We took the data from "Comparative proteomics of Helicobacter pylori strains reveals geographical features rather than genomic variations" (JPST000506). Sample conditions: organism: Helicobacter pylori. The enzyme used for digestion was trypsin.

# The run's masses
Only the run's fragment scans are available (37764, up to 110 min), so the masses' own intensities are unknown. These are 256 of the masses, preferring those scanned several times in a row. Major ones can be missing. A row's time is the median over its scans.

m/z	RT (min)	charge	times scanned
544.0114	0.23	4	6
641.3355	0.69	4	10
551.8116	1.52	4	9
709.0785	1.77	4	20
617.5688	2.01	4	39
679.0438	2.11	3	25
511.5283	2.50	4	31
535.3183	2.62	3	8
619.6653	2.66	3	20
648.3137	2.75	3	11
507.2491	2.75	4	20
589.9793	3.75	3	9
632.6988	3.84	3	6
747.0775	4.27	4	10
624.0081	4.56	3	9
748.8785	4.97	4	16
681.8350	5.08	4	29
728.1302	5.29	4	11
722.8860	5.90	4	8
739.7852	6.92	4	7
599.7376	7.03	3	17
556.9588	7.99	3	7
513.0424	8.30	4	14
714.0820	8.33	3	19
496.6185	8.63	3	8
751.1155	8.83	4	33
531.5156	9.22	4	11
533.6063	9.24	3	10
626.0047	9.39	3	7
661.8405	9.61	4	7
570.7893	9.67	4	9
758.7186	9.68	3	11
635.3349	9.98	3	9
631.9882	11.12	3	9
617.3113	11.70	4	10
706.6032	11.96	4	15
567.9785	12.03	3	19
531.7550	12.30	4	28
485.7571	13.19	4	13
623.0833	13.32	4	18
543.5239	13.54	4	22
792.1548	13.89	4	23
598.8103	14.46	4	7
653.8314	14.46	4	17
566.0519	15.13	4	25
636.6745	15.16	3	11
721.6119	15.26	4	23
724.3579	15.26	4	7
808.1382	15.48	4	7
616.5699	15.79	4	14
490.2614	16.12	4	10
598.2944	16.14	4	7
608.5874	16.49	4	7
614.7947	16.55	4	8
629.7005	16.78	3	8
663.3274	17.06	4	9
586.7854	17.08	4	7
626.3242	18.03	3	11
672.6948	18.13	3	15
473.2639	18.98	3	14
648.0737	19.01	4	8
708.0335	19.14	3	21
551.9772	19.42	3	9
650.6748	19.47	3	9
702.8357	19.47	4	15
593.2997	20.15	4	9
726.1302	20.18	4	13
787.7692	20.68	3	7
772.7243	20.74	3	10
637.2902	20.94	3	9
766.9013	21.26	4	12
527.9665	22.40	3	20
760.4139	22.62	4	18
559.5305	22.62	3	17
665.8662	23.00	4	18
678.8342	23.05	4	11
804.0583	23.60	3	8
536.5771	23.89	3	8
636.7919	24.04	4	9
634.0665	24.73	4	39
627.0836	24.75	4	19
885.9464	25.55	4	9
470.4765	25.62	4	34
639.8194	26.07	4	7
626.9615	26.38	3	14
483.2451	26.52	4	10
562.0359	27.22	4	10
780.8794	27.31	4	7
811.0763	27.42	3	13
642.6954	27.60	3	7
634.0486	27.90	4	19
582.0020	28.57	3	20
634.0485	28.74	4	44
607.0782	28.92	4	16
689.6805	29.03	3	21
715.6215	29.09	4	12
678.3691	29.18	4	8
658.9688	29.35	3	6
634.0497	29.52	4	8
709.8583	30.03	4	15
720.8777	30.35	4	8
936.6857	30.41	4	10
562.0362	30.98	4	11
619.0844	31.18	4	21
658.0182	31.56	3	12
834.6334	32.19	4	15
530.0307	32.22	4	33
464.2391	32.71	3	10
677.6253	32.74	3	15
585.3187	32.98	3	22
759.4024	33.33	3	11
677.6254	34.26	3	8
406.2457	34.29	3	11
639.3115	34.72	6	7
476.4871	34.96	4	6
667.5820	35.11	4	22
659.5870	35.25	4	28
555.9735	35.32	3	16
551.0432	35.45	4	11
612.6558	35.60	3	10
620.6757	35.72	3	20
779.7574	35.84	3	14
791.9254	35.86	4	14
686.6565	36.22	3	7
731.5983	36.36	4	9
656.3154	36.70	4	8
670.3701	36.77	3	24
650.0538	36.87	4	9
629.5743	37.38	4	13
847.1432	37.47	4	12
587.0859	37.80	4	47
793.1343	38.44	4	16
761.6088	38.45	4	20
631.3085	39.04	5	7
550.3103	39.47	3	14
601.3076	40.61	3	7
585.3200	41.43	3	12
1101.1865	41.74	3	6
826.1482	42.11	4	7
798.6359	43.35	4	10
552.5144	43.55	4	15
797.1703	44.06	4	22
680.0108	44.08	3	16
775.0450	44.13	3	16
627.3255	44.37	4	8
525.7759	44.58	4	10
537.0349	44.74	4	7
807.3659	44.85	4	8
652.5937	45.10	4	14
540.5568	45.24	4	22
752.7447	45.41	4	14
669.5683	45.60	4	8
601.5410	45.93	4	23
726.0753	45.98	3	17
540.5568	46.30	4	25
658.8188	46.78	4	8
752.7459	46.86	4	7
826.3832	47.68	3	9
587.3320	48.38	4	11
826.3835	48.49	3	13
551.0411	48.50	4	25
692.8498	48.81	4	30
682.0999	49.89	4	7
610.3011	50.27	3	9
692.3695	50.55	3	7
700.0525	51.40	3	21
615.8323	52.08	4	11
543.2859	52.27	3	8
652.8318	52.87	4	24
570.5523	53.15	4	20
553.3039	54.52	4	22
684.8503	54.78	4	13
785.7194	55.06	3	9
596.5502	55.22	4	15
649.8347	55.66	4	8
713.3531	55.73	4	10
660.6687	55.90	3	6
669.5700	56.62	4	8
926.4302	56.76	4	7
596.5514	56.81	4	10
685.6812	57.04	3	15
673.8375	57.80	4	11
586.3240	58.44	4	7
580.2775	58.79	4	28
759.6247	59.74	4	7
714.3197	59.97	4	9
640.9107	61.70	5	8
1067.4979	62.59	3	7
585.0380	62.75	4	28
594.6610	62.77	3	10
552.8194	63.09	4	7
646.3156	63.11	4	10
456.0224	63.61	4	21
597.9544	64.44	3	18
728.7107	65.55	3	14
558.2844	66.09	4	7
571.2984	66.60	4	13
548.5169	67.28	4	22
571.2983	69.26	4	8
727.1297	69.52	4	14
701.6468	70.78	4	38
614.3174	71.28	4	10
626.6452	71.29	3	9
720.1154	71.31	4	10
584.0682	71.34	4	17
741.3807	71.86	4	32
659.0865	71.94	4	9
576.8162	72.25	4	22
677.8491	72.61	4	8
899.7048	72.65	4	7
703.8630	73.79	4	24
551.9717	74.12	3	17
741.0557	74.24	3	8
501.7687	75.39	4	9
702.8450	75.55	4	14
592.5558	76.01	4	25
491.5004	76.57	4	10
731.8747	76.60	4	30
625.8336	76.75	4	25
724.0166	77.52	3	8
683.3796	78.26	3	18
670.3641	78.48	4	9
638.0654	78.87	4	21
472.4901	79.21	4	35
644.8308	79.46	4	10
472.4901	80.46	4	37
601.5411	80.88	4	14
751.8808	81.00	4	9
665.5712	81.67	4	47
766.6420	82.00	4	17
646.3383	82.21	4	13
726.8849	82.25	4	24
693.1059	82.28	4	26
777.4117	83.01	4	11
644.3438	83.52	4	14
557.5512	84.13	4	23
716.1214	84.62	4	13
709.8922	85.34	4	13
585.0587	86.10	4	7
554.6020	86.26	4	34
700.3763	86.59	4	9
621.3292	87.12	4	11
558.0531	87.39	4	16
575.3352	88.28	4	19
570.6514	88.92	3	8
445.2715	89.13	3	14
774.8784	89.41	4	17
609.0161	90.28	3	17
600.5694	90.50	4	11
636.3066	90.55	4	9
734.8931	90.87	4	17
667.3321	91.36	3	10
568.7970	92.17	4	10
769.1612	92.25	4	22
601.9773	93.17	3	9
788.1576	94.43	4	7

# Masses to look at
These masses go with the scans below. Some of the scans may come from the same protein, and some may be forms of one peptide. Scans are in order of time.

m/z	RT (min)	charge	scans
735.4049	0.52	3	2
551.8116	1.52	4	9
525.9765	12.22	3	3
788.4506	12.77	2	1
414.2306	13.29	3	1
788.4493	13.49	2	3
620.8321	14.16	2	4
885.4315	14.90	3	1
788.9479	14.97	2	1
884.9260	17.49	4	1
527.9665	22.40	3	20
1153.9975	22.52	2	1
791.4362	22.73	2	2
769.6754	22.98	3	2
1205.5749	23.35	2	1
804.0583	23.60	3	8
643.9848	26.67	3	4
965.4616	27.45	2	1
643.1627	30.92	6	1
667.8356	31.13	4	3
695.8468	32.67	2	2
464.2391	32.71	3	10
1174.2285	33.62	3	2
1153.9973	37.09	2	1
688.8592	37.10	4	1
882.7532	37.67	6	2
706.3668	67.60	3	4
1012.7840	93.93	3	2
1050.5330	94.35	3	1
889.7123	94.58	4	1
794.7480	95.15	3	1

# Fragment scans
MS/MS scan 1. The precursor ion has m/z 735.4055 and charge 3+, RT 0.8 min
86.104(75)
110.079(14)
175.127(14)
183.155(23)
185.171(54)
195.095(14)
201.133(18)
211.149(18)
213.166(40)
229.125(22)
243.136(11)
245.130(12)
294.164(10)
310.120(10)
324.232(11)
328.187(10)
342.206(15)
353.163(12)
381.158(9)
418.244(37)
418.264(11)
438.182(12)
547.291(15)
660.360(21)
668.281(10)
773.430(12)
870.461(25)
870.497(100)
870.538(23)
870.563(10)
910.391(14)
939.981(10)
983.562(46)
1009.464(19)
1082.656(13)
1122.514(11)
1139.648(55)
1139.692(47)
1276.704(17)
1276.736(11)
Peak identities:
- 418.24: y4
- 547.29: y5 +E
- 660.36: y6 +I
- 870.50: y8 +PI
- 1082.66: y10 +VL
- 1139.69: y11 +G
- 1276.74: y12 +H
- 939.98: y18^2
- 328.19: int(VID)
Rank 1: IVIDLMGADHGVLPIIEGVSR, 90%

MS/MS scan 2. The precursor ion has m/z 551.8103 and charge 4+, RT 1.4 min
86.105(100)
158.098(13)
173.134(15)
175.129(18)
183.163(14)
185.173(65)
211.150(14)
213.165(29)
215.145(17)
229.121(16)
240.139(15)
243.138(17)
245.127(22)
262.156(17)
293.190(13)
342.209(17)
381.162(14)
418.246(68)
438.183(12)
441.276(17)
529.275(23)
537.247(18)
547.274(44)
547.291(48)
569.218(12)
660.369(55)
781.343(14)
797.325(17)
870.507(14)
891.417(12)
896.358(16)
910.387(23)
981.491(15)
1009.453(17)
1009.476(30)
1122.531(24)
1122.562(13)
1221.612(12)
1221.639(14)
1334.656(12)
Same neutral mass as scan 1, at another charge. The peaks in common include that scan's y4, y5, y6 and y8.
Peak identities:
- 262.16: y2 +SR
- 418.25: y4 +GV
- 547.29: y5 +E
- 660.37: y6 +I
- 870.51: y8 +PI
- 213.17: b2 +IV
- 441.28: b4 +ID
- 1122.56: b11
- 1221.64: b12 +V
- 245.13: y2-NH3
- 529.28: y5-H2O
- 342.21: int(IDL)
Rank 1: IVIDLMGADHGVLPIIEGVSR, 90%

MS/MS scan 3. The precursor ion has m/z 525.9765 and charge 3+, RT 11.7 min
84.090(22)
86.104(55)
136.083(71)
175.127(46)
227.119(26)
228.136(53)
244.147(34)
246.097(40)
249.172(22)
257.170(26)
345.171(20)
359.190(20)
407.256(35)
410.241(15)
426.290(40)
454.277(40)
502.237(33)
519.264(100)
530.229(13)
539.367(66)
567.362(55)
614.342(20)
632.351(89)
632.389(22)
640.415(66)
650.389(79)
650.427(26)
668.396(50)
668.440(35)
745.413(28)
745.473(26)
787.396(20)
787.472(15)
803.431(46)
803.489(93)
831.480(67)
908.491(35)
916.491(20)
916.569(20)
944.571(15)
Peak identities:
- 519.26: y4
- 632.35: y5 +L
- 908.49: y7 +YI
- 454.28: b4
- 567.36: b5 +L
- 668.40: b6 +T
- 831.48: b7 +Y
- 944.57: b8 +I
- 502.24: y4-NH3
- 650.39: b6-H2O
- 539.37: a5
- 640.42: a6
Rank 1: SRPLLTYILNMVR, 99%

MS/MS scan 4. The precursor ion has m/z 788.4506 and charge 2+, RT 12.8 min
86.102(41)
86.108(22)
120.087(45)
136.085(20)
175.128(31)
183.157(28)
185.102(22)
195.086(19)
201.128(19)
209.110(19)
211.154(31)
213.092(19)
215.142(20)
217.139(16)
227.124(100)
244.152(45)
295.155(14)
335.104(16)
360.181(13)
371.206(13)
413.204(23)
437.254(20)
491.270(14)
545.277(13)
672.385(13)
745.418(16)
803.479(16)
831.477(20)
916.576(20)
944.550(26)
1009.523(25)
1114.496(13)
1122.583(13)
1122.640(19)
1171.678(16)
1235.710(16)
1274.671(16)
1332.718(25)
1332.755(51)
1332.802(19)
Peak identities:
- 1122.64: y9
- 1235.71: y10 +L
- 1332.76: y11 +P
- 831.48: b7
- 944.55: b8 +I
- 1171.68: b10 +LN
- 437.25: b4-NH3
Rank 1: SRPLLTYILNMVR, 99%

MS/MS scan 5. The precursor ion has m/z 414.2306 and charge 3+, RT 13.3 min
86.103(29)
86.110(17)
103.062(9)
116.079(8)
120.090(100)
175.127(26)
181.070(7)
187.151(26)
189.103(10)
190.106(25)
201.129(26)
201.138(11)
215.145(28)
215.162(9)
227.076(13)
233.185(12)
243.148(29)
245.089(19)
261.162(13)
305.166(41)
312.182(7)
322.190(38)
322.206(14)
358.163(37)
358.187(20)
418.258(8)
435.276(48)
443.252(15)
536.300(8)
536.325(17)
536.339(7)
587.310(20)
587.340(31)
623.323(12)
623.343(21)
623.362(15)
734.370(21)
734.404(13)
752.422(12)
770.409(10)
Peak identities:
- 322.19: y2 +FR
- 435.28: y3 +L
- 536.33: y4 +T
- 623.36: y5 +S
- 312.18: y5^2
- 358.16: b3 +LED
- 305.17: y2-NH3
- 752.42: y6-H2O
- 215.15: a2
Rank 1: LEDIFSTLFR, 90%

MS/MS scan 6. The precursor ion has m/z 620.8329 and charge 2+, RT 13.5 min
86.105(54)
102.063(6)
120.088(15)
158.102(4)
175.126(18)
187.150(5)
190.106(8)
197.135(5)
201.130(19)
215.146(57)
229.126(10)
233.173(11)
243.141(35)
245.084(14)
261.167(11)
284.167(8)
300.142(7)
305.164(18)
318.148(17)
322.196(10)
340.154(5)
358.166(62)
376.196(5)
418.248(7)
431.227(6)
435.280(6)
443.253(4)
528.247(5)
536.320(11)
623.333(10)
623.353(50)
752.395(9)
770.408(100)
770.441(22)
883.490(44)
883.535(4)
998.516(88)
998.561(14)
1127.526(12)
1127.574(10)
The same neutral mass as scan 5, at another charge and at about the same time. The peaks in common include that scan's b3, y4 and y5.
Peak identities:
- 536.32: y4
- 623.35: y5 +S
- 770.41: y6 +F
- 883.49: y7 +I
- 998.52: y8 +D
- 1127.57: y9 +E
- 358.17: b3 +LED
- 305.16: y2-NH3
- 418.25: y3-NH3
- 752.40: y6-H2O
- 340.15: b3-H2O
Rank 1: LEDIFSTLFR, 99%

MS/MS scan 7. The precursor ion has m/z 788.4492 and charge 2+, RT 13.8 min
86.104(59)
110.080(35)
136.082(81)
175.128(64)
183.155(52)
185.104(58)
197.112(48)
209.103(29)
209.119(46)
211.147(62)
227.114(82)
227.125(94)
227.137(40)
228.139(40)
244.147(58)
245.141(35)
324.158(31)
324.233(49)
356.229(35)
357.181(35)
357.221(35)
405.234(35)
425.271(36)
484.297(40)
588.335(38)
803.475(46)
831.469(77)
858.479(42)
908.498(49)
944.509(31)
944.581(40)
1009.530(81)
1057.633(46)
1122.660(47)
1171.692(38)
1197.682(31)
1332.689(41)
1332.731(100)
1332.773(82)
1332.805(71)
The same precursor as scan 4. The peaks in common include that scan's b7, b10 and y11.
Peak identities:
- 405.23: y3 +MVR
- 908.50: y7
- 1009.53: y8 +T
- 1332.77: y11 +PLL
- 831.47: b7
- 1057.63: b9 +IL
- 1171.69: b10 +N
- 227.11: b2-NH3
- 803.48: a7
- 425.27: int(PLLT)
- 588.34: int(PLLTY)
Rank 1: SRPLLTYILNMVR, 98%

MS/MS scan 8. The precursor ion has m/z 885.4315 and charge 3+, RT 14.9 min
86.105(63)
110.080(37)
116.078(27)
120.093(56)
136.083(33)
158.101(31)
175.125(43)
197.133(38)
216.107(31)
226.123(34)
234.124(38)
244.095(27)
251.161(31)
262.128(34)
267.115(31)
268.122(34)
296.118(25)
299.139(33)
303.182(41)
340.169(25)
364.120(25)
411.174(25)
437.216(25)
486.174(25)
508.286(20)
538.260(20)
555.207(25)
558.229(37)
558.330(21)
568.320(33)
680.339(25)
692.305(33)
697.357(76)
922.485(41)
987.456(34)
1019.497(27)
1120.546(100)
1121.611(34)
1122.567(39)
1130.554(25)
Peak identities: none made
Rank 1: none found

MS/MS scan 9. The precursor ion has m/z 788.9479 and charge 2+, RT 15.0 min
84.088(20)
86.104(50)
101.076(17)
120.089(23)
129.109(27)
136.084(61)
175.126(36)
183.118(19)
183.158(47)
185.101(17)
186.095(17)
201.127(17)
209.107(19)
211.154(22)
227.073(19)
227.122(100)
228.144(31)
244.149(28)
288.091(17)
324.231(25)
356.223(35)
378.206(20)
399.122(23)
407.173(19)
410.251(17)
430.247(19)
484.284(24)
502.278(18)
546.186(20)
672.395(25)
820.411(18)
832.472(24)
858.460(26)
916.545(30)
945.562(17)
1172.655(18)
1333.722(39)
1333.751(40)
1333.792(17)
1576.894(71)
Peak identities: none made
Rank 1: no confident match

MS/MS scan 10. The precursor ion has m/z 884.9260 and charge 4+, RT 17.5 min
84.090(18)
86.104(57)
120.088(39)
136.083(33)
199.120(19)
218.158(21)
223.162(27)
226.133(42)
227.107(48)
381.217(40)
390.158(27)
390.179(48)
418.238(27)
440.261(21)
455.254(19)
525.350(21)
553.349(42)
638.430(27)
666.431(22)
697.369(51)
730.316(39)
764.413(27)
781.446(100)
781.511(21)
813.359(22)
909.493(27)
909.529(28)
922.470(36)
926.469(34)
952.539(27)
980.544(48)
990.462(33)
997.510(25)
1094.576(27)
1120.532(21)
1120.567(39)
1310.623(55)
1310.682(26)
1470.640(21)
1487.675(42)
Peak identities:
- 381.22: y3 +YAK
- 990.46: y8
- 440.26: b4
- 553.35: b5 +L
- 666.43: b6 +L
- 781.45: b7 +D
- 909.53: b9 +AG
- 455.25: b9^2
- 980.54: b10 +A
- 1094.58: b11 +N
- 1310.68: b13 +TD
- 926.47: y8-CH4SO
- 418.24: b8-NH3^2
- 525.35: a5
Rank 1: RPSVLLDAGANTDC[+57.0215]KPEYLIDFALM[+15.9949]GYEYAK, 90%

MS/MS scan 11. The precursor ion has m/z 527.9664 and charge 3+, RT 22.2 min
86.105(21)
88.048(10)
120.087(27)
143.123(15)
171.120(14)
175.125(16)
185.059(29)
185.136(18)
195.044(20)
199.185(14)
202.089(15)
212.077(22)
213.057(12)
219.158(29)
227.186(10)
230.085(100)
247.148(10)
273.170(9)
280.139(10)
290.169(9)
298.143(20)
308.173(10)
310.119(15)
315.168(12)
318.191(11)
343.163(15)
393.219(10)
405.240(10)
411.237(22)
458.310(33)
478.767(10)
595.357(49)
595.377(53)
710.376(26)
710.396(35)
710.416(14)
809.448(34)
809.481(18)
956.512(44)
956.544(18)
Peak identities:
- 458.31: y4
- 595.38: y5 +H
- 710.40: y6 +D
- 809.45: y7 +V
- 405.24: y7^2
- 956.54: y8 +F
- 478.77: y8^2
- 343.16: b3 +DNL
- 315.17: a3
- 308.17: int(HGL)
Rank 1: DNLIAVFVDHGLLR, 90%

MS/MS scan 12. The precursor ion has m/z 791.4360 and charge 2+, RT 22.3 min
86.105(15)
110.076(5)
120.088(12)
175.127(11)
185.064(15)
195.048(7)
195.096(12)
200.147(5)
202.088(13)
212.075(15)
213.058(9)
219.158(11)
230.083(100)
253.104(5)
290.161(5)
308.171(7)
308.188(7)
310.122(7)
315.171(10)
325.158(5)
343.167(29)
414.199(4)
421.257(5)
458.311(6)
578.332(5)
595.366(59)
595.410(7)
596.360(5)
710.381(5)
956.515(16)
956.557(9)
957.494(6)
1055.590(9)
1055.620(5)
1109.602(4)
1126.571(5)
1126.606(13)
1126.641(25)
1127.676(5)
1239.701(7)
Same neutral mass as scan 11, at another charge and at about the same time. Shared peaks include scan 11's b3, y4, y5 and y6.
Peak identities:
- 458.31: y4
- 595.37: y5 +H
- 710.38: y6 +D
- 956.52: y8 +FV
- 1055.59: y9 +V
- 1126.64: y10 +A
- 1239.70: y11 +I
- 343.17: b3 +DNL
- 578.33: y5-NH3
- 1109.60: y10-NH3
- 315.17: a3
- 308.17: int(HGL)
Rank 1: DNLIAVFVDHGLLR, 99%

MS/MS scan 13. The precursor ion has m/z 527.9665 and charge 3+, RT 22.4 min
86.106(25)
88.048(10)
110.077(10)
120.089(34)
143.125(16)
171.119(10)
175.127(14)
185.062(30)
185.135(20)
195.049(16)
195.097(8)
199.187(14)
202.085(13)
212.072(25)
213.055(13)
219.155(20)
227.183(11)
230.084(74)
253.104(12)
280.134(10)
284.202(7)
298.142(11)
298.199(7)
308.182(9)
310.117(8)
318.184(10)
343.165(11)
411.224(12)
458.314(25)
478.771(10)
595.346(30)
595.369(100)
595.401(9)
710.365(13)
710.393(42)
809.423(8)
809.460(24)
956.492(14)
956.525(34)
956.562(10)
Same precursor as scan 11 and at about the same time. The peaks in common include scan 11's b3, y4, y5, y6, y7, y8 and y8^2.
Peak identities:
- 458.31: y4
- 595.37: y5 +H
- 710.39: y6 +D
- 809.46: y7 +V
- 956.53: y8 +F
- 478.77: y8^2
- 343.17: b3 +DNL
- 202.09: a2
- 310.12: int(DHG)
- 318.18: int(AVF)
Rank 1: DNLIAVFVDHGLLR, 90%

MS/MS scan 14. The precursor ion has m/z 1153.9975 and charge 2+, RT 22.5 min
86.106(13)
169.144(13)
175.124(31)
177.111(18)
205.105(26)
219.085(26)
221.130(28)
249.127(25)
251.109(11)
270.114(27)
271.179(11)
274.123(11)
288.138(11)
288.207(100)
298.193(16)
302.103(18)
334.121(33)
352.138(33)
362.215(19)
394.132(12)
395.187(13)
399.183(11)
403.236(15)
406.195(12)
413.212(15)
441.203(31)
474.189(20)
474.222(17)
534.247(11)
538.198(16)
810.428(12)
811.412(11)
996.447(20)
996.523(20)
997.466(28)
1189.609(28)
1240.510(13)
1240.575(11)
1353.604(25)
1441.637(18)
Peak identities:
- 175.12: y1 +R
- 288.21: y2 +I
- 403.24: y3 +D
- 810.43: y6 +YLM
- 1240.58: y10
- 352.14: b3 +GFM[+15.9949]
- 271.18: y2-NH3
- 288.14: b3-CH4SO
- 302.10: int(EDG)
Rank 1: GFM[+15.9949]ADVTESLEDGEYLMDIR, 90%

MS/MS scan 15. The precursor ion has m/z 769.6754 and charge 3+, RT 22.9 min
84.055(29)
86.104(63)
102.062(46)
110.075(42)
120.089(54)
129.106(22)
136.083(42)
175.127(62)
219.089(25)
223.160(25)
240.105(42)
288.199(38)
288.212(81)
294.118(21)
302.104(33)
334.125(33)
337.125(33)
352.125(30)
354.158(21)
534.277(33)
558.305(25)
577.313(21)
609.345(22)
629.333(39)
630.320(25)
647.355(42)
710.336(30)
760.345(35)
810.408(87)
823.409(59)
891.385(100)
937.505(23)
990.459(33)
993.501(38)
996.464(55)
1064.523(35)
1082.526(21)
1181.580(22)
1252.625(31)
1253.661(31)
Peak identities:
- 288.20: y2 +IR
- 534.28: y4 +MD
- 647.36: y5 +L
- 810.41: y6 +Y
- 996.46: y8 +GE
- 352.13: b3 +GFM[+15.9949]
- 629.33: y5-H2O
- 630.32: y5-NH3
- 334.13: b3-H2O
Rank 1: GFM[+15.9949]ADVTESLEDGEYLMDIR, 90%

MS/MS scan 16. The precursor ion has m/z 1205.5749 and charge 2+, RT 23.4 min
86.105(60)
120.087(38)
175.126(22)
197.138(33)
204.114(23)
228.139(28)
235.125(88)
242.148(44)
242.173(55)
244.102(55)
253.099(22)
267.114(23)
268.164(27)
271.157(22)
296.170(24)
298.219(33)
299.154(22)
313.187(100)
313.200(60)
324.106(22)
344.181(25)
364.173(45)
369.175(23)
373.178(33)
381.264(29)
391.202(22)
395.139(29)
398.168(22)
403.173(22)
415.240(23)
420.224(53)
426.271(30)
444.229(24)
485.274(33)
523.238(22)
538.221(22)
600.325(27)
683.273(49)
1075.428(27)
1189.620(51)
Peak identities:
- 420.22: y3 +C[+57.0215]IK
- 242.15: b2 +IQ
- 313.19: b3 +A
- 426.27: b4 +I
Rank 1: IQAILMAFPHEFGDWAYC[+57.0215]IK, 60%

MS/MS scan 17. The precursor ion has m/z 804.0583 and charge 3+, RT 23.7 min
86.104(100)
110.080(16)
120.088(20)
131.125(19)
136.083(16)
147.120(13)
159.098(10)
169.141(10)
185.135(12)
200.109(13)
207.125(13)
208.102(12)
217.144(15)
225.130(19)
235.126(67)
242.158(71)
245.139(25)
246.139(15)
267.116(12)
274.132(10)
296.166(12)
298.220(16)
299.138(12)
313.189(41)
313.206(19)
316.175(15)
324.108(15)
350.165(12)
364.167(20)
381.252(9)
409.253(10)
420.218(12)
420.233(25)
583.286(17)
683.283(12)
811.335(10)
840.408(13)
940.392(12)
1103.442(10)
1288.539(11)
Peak identities:
- 420.23: y3 +C[+57.0215]IK
- 583.29: y4 +Y
- 840.41: y6 +WA
- 313.19: b3 +IQA
- 296.17: b3-NH3
Rank 1: IQAILMAFPHEFGDWAYC[+57.0215]IK, 60%

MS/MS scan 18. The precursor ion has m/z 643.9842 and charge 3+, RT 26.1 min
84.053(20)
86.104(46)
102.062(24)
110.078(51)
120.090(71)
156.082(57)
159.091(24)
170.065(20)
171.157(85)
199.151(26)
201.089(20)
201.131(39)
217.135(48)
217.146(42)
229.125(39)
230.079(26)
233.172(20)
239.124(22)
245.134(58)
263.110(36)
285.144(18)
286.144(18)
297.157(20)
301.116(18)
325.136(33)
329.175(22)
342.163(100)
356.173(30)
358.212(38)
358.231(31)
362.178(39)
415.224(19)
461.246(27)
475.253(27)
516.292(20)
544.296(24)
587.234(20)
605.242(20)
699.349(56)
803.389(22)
Peak identities:
- 342.16: y2 +WH
- 699.35: y5 +PFL
- 461.25: b4
- 803.39: b7 +LND
- 159.09: imm(W)
Rank 1: VVFDLNDAEVEPFLWH, 90%

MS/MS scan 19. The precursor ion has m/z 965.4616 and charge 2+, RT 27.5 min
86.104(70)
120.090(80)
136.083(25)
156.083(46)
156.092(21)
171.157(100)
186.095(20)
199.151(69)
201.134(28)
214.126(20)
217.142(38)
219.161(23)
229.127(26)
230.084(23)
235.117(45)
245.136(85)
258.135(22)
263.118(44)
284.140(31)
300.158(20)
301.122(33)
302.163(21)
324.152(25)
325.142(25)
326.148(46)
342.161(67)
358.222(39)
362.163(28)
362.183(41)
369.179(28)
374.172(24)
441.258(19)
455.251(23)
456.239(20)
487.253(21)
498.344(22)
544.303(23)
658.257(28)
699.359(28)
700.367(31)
Peak identities:
- 342.16: y2 +WH
- 699.36: y5 +PFL
Rank 1: VVFDLNDAEVEPFLWH, 60%

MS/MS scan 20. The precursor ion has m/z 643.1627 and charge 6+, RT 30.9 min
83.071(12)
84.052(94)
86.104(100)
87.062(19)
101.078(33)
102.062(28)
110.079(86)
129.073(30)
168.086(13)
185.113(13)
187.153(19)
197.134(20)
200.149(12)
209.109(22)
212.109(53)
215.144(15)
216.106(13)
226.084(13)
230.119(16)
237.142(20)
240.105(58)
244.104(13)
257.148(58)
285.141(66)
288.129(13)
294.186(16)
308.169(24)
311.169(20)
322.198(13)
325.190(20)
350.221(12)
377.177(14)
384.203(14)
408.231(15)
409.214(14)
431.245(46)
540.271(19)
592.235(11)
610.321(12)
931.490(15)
Peak identities: none made
Rank 1: no reliable match

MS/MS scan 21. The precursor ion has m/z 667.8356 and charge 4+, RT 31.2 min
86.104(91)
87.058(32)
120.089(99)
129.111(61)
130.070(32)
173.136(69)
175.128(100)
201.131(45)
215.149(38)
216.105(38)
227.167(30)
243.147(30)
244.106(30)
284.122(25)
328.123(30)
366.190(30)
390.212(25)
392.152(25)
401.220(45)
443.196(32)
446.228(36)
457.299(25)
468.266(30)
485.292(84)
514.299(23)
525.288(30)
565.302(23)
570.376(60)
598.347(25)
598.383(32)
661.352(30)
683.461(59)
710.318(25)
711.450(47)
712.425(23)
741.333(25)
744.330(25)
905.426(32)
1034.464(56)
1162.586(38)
Peak identities:
- 401.22: y3 +PER
- 514.30: y4 +L
- 905.43: y7 +DEF
- 1034.46: y8 +E
- 1162.59: y9 +K
- 661.35: b6
Rank 1: SLELFAETMGSLNLKEDEFLPER, 90%

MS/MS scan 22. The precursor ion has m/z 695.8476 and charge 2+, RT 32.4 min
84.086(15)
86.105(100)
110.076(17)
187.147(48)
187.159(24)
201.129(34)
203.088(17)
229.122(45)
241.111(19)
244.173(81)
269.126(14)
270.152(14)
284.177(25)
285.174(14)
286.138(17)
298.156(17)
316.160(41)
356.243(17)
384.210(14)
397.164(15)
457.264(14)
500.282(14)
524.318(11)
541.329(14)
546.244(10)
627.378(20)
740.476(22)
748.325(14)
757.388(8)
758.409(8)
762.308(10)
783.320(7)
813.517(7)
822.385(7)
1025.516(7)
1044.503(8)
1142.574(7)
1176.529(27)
Peak identities:
- 284.18: y2 +HK
- 546.24: y4 +MM
- 748.33: y6 +AM
- 187.15: a2
Rank 1: TLSDLIAMMMHK, 90%

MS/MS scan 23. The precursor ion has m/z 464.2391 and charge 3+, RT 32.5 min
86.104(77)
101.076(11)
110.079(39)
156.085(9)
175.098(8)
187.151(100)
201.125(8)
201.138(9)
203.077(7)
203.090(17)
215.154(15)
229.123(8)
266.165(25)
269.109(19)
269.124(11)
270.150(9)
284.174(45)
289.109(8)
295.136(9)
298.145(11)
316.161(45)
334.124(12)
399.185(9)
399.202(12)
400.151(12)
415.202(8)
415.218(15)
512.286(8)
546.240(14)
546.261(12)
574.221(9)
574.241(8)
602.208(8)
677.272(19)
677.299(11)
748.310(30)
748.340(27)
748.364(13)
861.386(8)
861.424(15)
Peak identities:
- 284.17: y2 +HK
- 415.22: y3 +M
- 546.26: y4 +M
- 677.30: y5 +M
- 748.34: y6 +A
- 861.42: y7 +I
- 266.17: y2-H2O
Rank 1: TLSDLIAMMMHK, 99%

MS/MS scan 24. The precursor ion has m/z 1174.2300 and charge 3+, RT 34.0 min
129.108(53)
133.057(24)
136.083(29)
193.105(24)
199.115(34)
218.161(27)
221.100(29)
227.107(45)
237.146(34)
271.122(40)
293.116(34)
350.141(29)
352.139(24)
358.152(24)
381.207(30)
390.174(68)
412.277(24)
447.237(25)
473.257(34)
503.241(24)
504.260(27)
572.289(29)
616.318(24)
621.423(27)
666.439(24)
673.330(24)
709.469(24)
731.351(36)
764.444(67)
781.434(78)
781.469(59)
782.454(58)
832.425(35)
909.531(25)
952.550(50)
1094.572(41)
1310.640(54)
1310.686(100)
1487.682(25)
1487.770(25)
Against scan 10, this peptide measures about 16.01 Da lighter. Shared peaks include that scan's b6, b9 and b13.
Peak identities:
- 673.33: y5
- 666.44: b6
- 781.47: b7 +D
- 909.53: b9 +AG
- 1310.69: b13
- 764.44: b7-NH3
- 350.14: int(GYE)
- 352.14: int(MGY)
- 390.17: int(PEY)
Rank 1: RPSVLLDAGANTDC[+57.0215]KPEYLIDFALMGYEYAK, 60%

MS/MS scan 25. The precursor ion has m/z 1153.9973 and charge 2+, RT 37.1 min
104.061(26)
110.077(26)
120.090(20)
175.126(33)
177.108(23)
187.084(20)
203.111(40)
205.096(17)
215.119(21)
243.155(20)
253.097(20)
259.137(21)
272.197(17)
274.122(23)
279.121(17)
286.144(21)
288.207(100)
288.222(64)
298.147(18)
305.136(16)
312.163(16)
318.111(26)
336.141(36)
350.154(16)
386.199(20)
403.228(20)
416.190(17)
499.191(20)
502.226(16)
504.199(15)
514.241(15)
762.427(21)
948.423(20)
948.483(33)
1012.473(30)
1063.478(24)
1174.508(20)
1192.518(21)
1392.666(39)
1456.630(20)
Peak identities:
- 403.23: y3 +DIR
- 1012.47: y8
- 205.10: b2 +GF
- 336.14: b3 +M
- 386.20: y3-NH3
- 1392.67: y12-CH4SO
- 187.08: b2-H2O
- 318.11: int(MAD)
- 350.15: int(FMA)
Rank 1: GFMADVTESLEDGEYLM[+15.9949]DIR, 90%

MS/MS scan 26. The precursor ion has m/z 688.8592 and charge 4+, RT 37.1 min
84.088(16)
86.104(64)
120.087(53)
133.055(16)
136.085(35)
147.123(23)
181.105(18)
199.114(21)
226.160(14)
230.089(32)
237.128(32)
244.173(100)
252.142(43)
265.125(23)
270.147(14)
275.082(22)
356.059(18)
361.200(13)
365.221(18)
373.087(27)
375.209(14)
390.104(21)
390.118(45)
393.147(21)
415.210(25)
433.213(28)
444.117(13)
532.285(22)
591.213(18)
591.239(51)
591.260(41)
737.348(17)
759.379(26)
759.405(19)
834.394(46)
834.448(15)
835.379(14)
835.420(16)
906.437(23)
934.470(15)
Peak identities:
- 737.35: y6
- 834.39: y7 +P
- 759.41: b7
- 365.22: b4-H2O
Rank 1: LPATYVNFLLC[+57.0215]NNALIVPTYNDPK picked at isotope +2, 25%; else LPATYVNFLLC[+57.0215]NDALIVPTYNDPK picked at isotope +1, 15%; else LPATYVNFLLC[+57.0215]NN[+0.9840]ALIVPTYNDPK picked at isotope +1, 5%; else LPATYVNFLLC[+57.0215]N[+0.9840]NALIVPTYNDPK picked at isotope +1, 5%

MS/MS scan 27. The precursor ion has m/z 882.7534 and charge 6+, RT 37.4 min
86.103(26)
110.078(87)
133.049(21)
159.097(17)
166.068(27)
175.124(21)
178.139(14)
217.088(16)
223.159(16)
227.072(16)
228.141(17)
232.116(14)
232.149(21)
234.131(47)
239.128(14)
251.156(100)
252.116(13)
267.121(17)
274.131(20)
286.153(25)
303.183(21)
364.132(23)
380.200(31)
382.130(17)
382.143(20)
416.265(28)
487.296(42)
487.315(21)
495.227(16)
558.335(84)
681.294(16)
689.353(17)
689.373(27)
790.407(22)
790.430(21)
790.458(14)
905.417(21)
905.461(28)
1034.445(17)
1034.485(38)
Peak identities: none made
Rank 1: no reliable match

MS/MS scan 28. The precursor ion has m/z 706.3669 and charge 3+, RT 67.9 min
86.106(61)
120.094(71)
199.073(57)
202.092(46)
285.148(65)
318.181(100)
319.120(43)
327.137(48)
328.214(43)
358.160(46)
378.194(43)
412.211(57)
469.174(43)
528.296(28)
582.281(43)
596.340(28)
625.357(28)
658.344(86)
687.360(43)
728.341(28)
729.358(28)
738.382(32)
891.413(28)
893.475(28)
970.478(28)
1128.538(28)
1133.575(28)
Peak identities: none made
Rank 1: no peptide assigned

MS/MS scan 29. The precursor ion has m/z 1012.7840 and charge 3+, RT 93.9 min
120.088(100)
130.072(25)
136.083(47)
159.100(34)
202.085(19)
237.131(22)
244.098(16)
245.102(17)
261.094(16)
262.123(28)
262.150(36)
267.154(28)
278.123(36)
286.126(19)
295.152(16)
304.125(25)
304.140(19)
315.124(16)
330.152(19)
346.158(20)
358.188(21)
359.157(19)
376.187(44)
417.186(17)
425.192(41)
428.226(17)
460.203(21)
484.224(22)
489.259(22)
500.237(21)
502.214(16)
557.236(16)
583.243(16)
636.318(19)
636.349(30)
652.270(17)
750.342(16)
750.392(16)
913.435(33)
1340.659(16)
Peak identities:
- 376.19: y3 +NDK
- 489.26: y4 +I
- 750.39: y6 +NF
- 913.44: y7 +Y
- 1340.66: y12
- 583.24: b5
- 359.16: y3-NH3
- 304.13: b3-H2O
- 652.27: b6-H2O
Rank 1: SSFFNSASDVWTYGFGADALYNFINDK, 60%

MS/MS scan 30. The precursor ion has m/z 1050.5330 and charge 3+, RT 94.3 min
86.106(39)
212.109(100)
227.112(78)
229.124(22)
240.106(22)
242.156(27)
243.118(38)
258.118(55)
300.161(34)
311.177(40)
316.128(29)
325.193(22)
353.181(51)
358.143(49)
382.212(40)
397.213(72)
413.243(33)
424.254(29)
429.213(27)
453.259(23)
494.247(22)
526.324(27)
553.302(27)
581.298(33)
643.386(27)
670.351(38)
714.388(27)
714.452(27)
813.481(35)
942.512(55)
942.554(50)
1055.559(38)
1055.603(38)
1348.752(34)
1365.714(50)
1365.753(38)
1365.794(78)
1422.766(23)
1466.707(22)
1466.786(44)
Peak identities:
- 643.39: y5
- 813.48: y7 +VA
- 942.55: y8 +E
- 1055.60: y9 +I
- 1365.79: y12 +PNV
- 670.35: b6
- 1348.75: y12-NH3
- 353.18: b3-H2O
- 581.30: b5-H2O
- 358.14: int(PEM)
- 424.25: int(PNVI)
- 429.21: int(IWE)
- 553.30: int(PNVIE)
Rank 1: EQLLDAIWEEPEMVTPNVIEVAINQIR, 60%

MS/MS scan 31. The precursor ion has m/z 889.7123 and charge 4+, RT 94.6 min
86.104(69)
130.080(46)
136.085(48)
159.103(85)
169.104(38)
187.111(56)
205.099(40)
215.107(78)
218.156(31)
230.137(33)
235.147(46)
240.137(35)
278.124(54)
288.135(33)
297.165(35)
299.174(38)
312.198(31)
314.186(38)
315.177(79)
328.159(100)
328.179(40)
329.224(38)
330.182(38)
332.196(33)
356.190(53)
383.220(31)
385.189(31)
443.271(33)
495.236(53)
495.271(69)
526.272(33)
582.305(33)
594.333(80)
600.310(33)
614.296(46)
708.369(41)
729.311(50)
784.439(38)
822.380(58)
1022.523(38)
Peak identities:
- 332.20: y3 +NAK
- 594.33: y5 +VY
- 708.37: y6 +N
- 1022.52: y9 +TVN
Rank 1: LSVGLFGGIALAGTSWLNSEYVNLATVNNVYNAK, 60%

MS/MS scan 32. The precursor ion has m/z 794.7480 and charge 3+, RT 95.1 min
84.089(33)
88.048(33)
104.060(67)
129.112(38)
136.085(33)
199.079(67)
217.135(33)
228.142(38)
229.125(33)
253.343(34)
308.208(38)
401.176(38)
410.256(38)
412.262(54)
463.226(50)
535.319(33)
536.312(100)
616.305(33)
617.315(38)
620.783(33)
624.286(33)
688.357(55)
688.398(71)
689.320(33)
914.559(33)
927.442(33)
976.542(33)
Peak identities: none made
Rank 1: unidentified

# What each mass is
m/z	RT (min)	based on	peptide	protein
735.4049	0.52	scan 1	IVIDLMGADHGVLPIIEGVSR	plsX
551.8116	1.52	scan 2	IVIDLMGADHGVLPIIEGVSR	plsX
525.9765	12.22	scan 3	SRPLLTYILNMVR	pepF1
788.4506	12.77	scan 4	SRPLLTYILNMVR	pepF1
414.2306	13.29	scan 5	LEDIFSTLFR	pepF1
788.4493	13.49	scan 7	SRPLLTYILNMVR	pepF1
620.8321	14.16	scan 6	LEDIFSTLFR	pepF1
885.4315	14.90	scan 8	unknown	-
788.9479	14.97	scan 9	unknown	-
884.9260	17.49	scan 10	RPSVLLDAGANTDC[+57.0215]KPEYLIDFALM[+15.9949]GYEYAK	plsX
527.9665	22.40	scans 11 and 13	DNLIAVFVDHGLLR	guaA
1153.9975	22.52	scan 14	GFM[+15.9949]ADVTESLEDGEYLMDIR	Chemotaxis protein CheY (A0A1A9HAR0)
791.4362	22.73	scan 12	DNLIAVFVDHGLLR	guaA
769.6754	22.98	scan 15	GFM[+15.9949]ADVTESLEDGEYLMDIR	Chemotaxis protein CheY (A0A1A9HAR0)
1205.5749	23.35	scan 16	IQAILMAFPHEFGDWAYC[+57.0215]IK (uncertain)	Agmatine/peptidylarginine deiminase (A0AAE7P5M7), if the peptide is right
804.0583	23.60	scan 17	IQAILMAFPHEFGDWAYC[+57.0215]IK (uncertain)	Agmatine/peptidylarginine deiminase (A0AAE7P5M7), if the peptide is right
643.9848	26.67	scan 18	VVFDLNDAEVEPFLWH	ABC transporter substrate-binding protein (A0ABD6HJ73)
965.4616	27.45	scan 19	VVFDLNDAEVEPFLWH (uncertain)	ABC transporter substrate-binding protein (A0ABD6HJ73), if the peptide is right
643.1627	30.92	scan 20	unknown	-
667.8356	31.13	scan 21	SLELFAETMGSLNLKEDEFLPER	pqqE
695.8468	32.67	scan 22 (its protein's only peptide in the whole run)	TLSDLIAMMMHK	accD (rests on one peptide)
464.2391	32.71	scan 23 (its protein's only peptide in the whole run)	TLSDLIAMMMHK	accD (rests on one peptide)
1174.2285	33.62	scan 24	RPSVLLDAGANTDC[+57.0215]KPEYLIDFALMGYEYAK (uncertain)	plsX, if the peptide is right
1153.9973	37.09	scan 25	GFMADVTESLEDGEYLM[+15.9949]DIR	Chemotaxis protein CheY (A0A1A9HAR0)
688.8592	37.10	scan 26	LPATYVNFLLC[+57.0215]NNALIVPTYNDPK picked at isotope +2 (only a guess)	a variant or close relative of Agmatine/peptidylarginine deiminase (A0AAE7P5M7), if the peptide is right
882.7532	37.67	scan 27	unknown	-
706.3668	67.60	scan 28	unknown	-
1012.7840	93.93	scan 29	SSFFNSASDVWTYGFGADALYNFINDK (uncertain)	babB, if the peptide is right
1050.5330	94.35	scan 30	EQLLDAIWEEPEMVTPNVIEVAINQIR (uncertain)	Chemotaxis protein CheY (A0A1A9HAR0), if the peptide is right
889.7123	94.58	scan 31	LSVGLFGGIALAGTSWLNSEYVNLATVNNVYNAK (uncertain)	babB, if the peptide is right
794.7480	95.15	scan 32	unknown	-

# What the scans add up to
- Scans 1, 2 and 10: 2 peptides of Phosphate acyltransferase (plsX, Q9ZMN1). These scans cover residues 3-23 and 131-161 of its 339 residues. Scan 24 may belong here too.
- Scans 3, 4, 5, 6 and 7: 2 peptides of Oligoendopeptidase F, plasmid (pepF1, A0AAD1DBB7). These scans cover residues 207-219 and 426-435 of its 578 residues.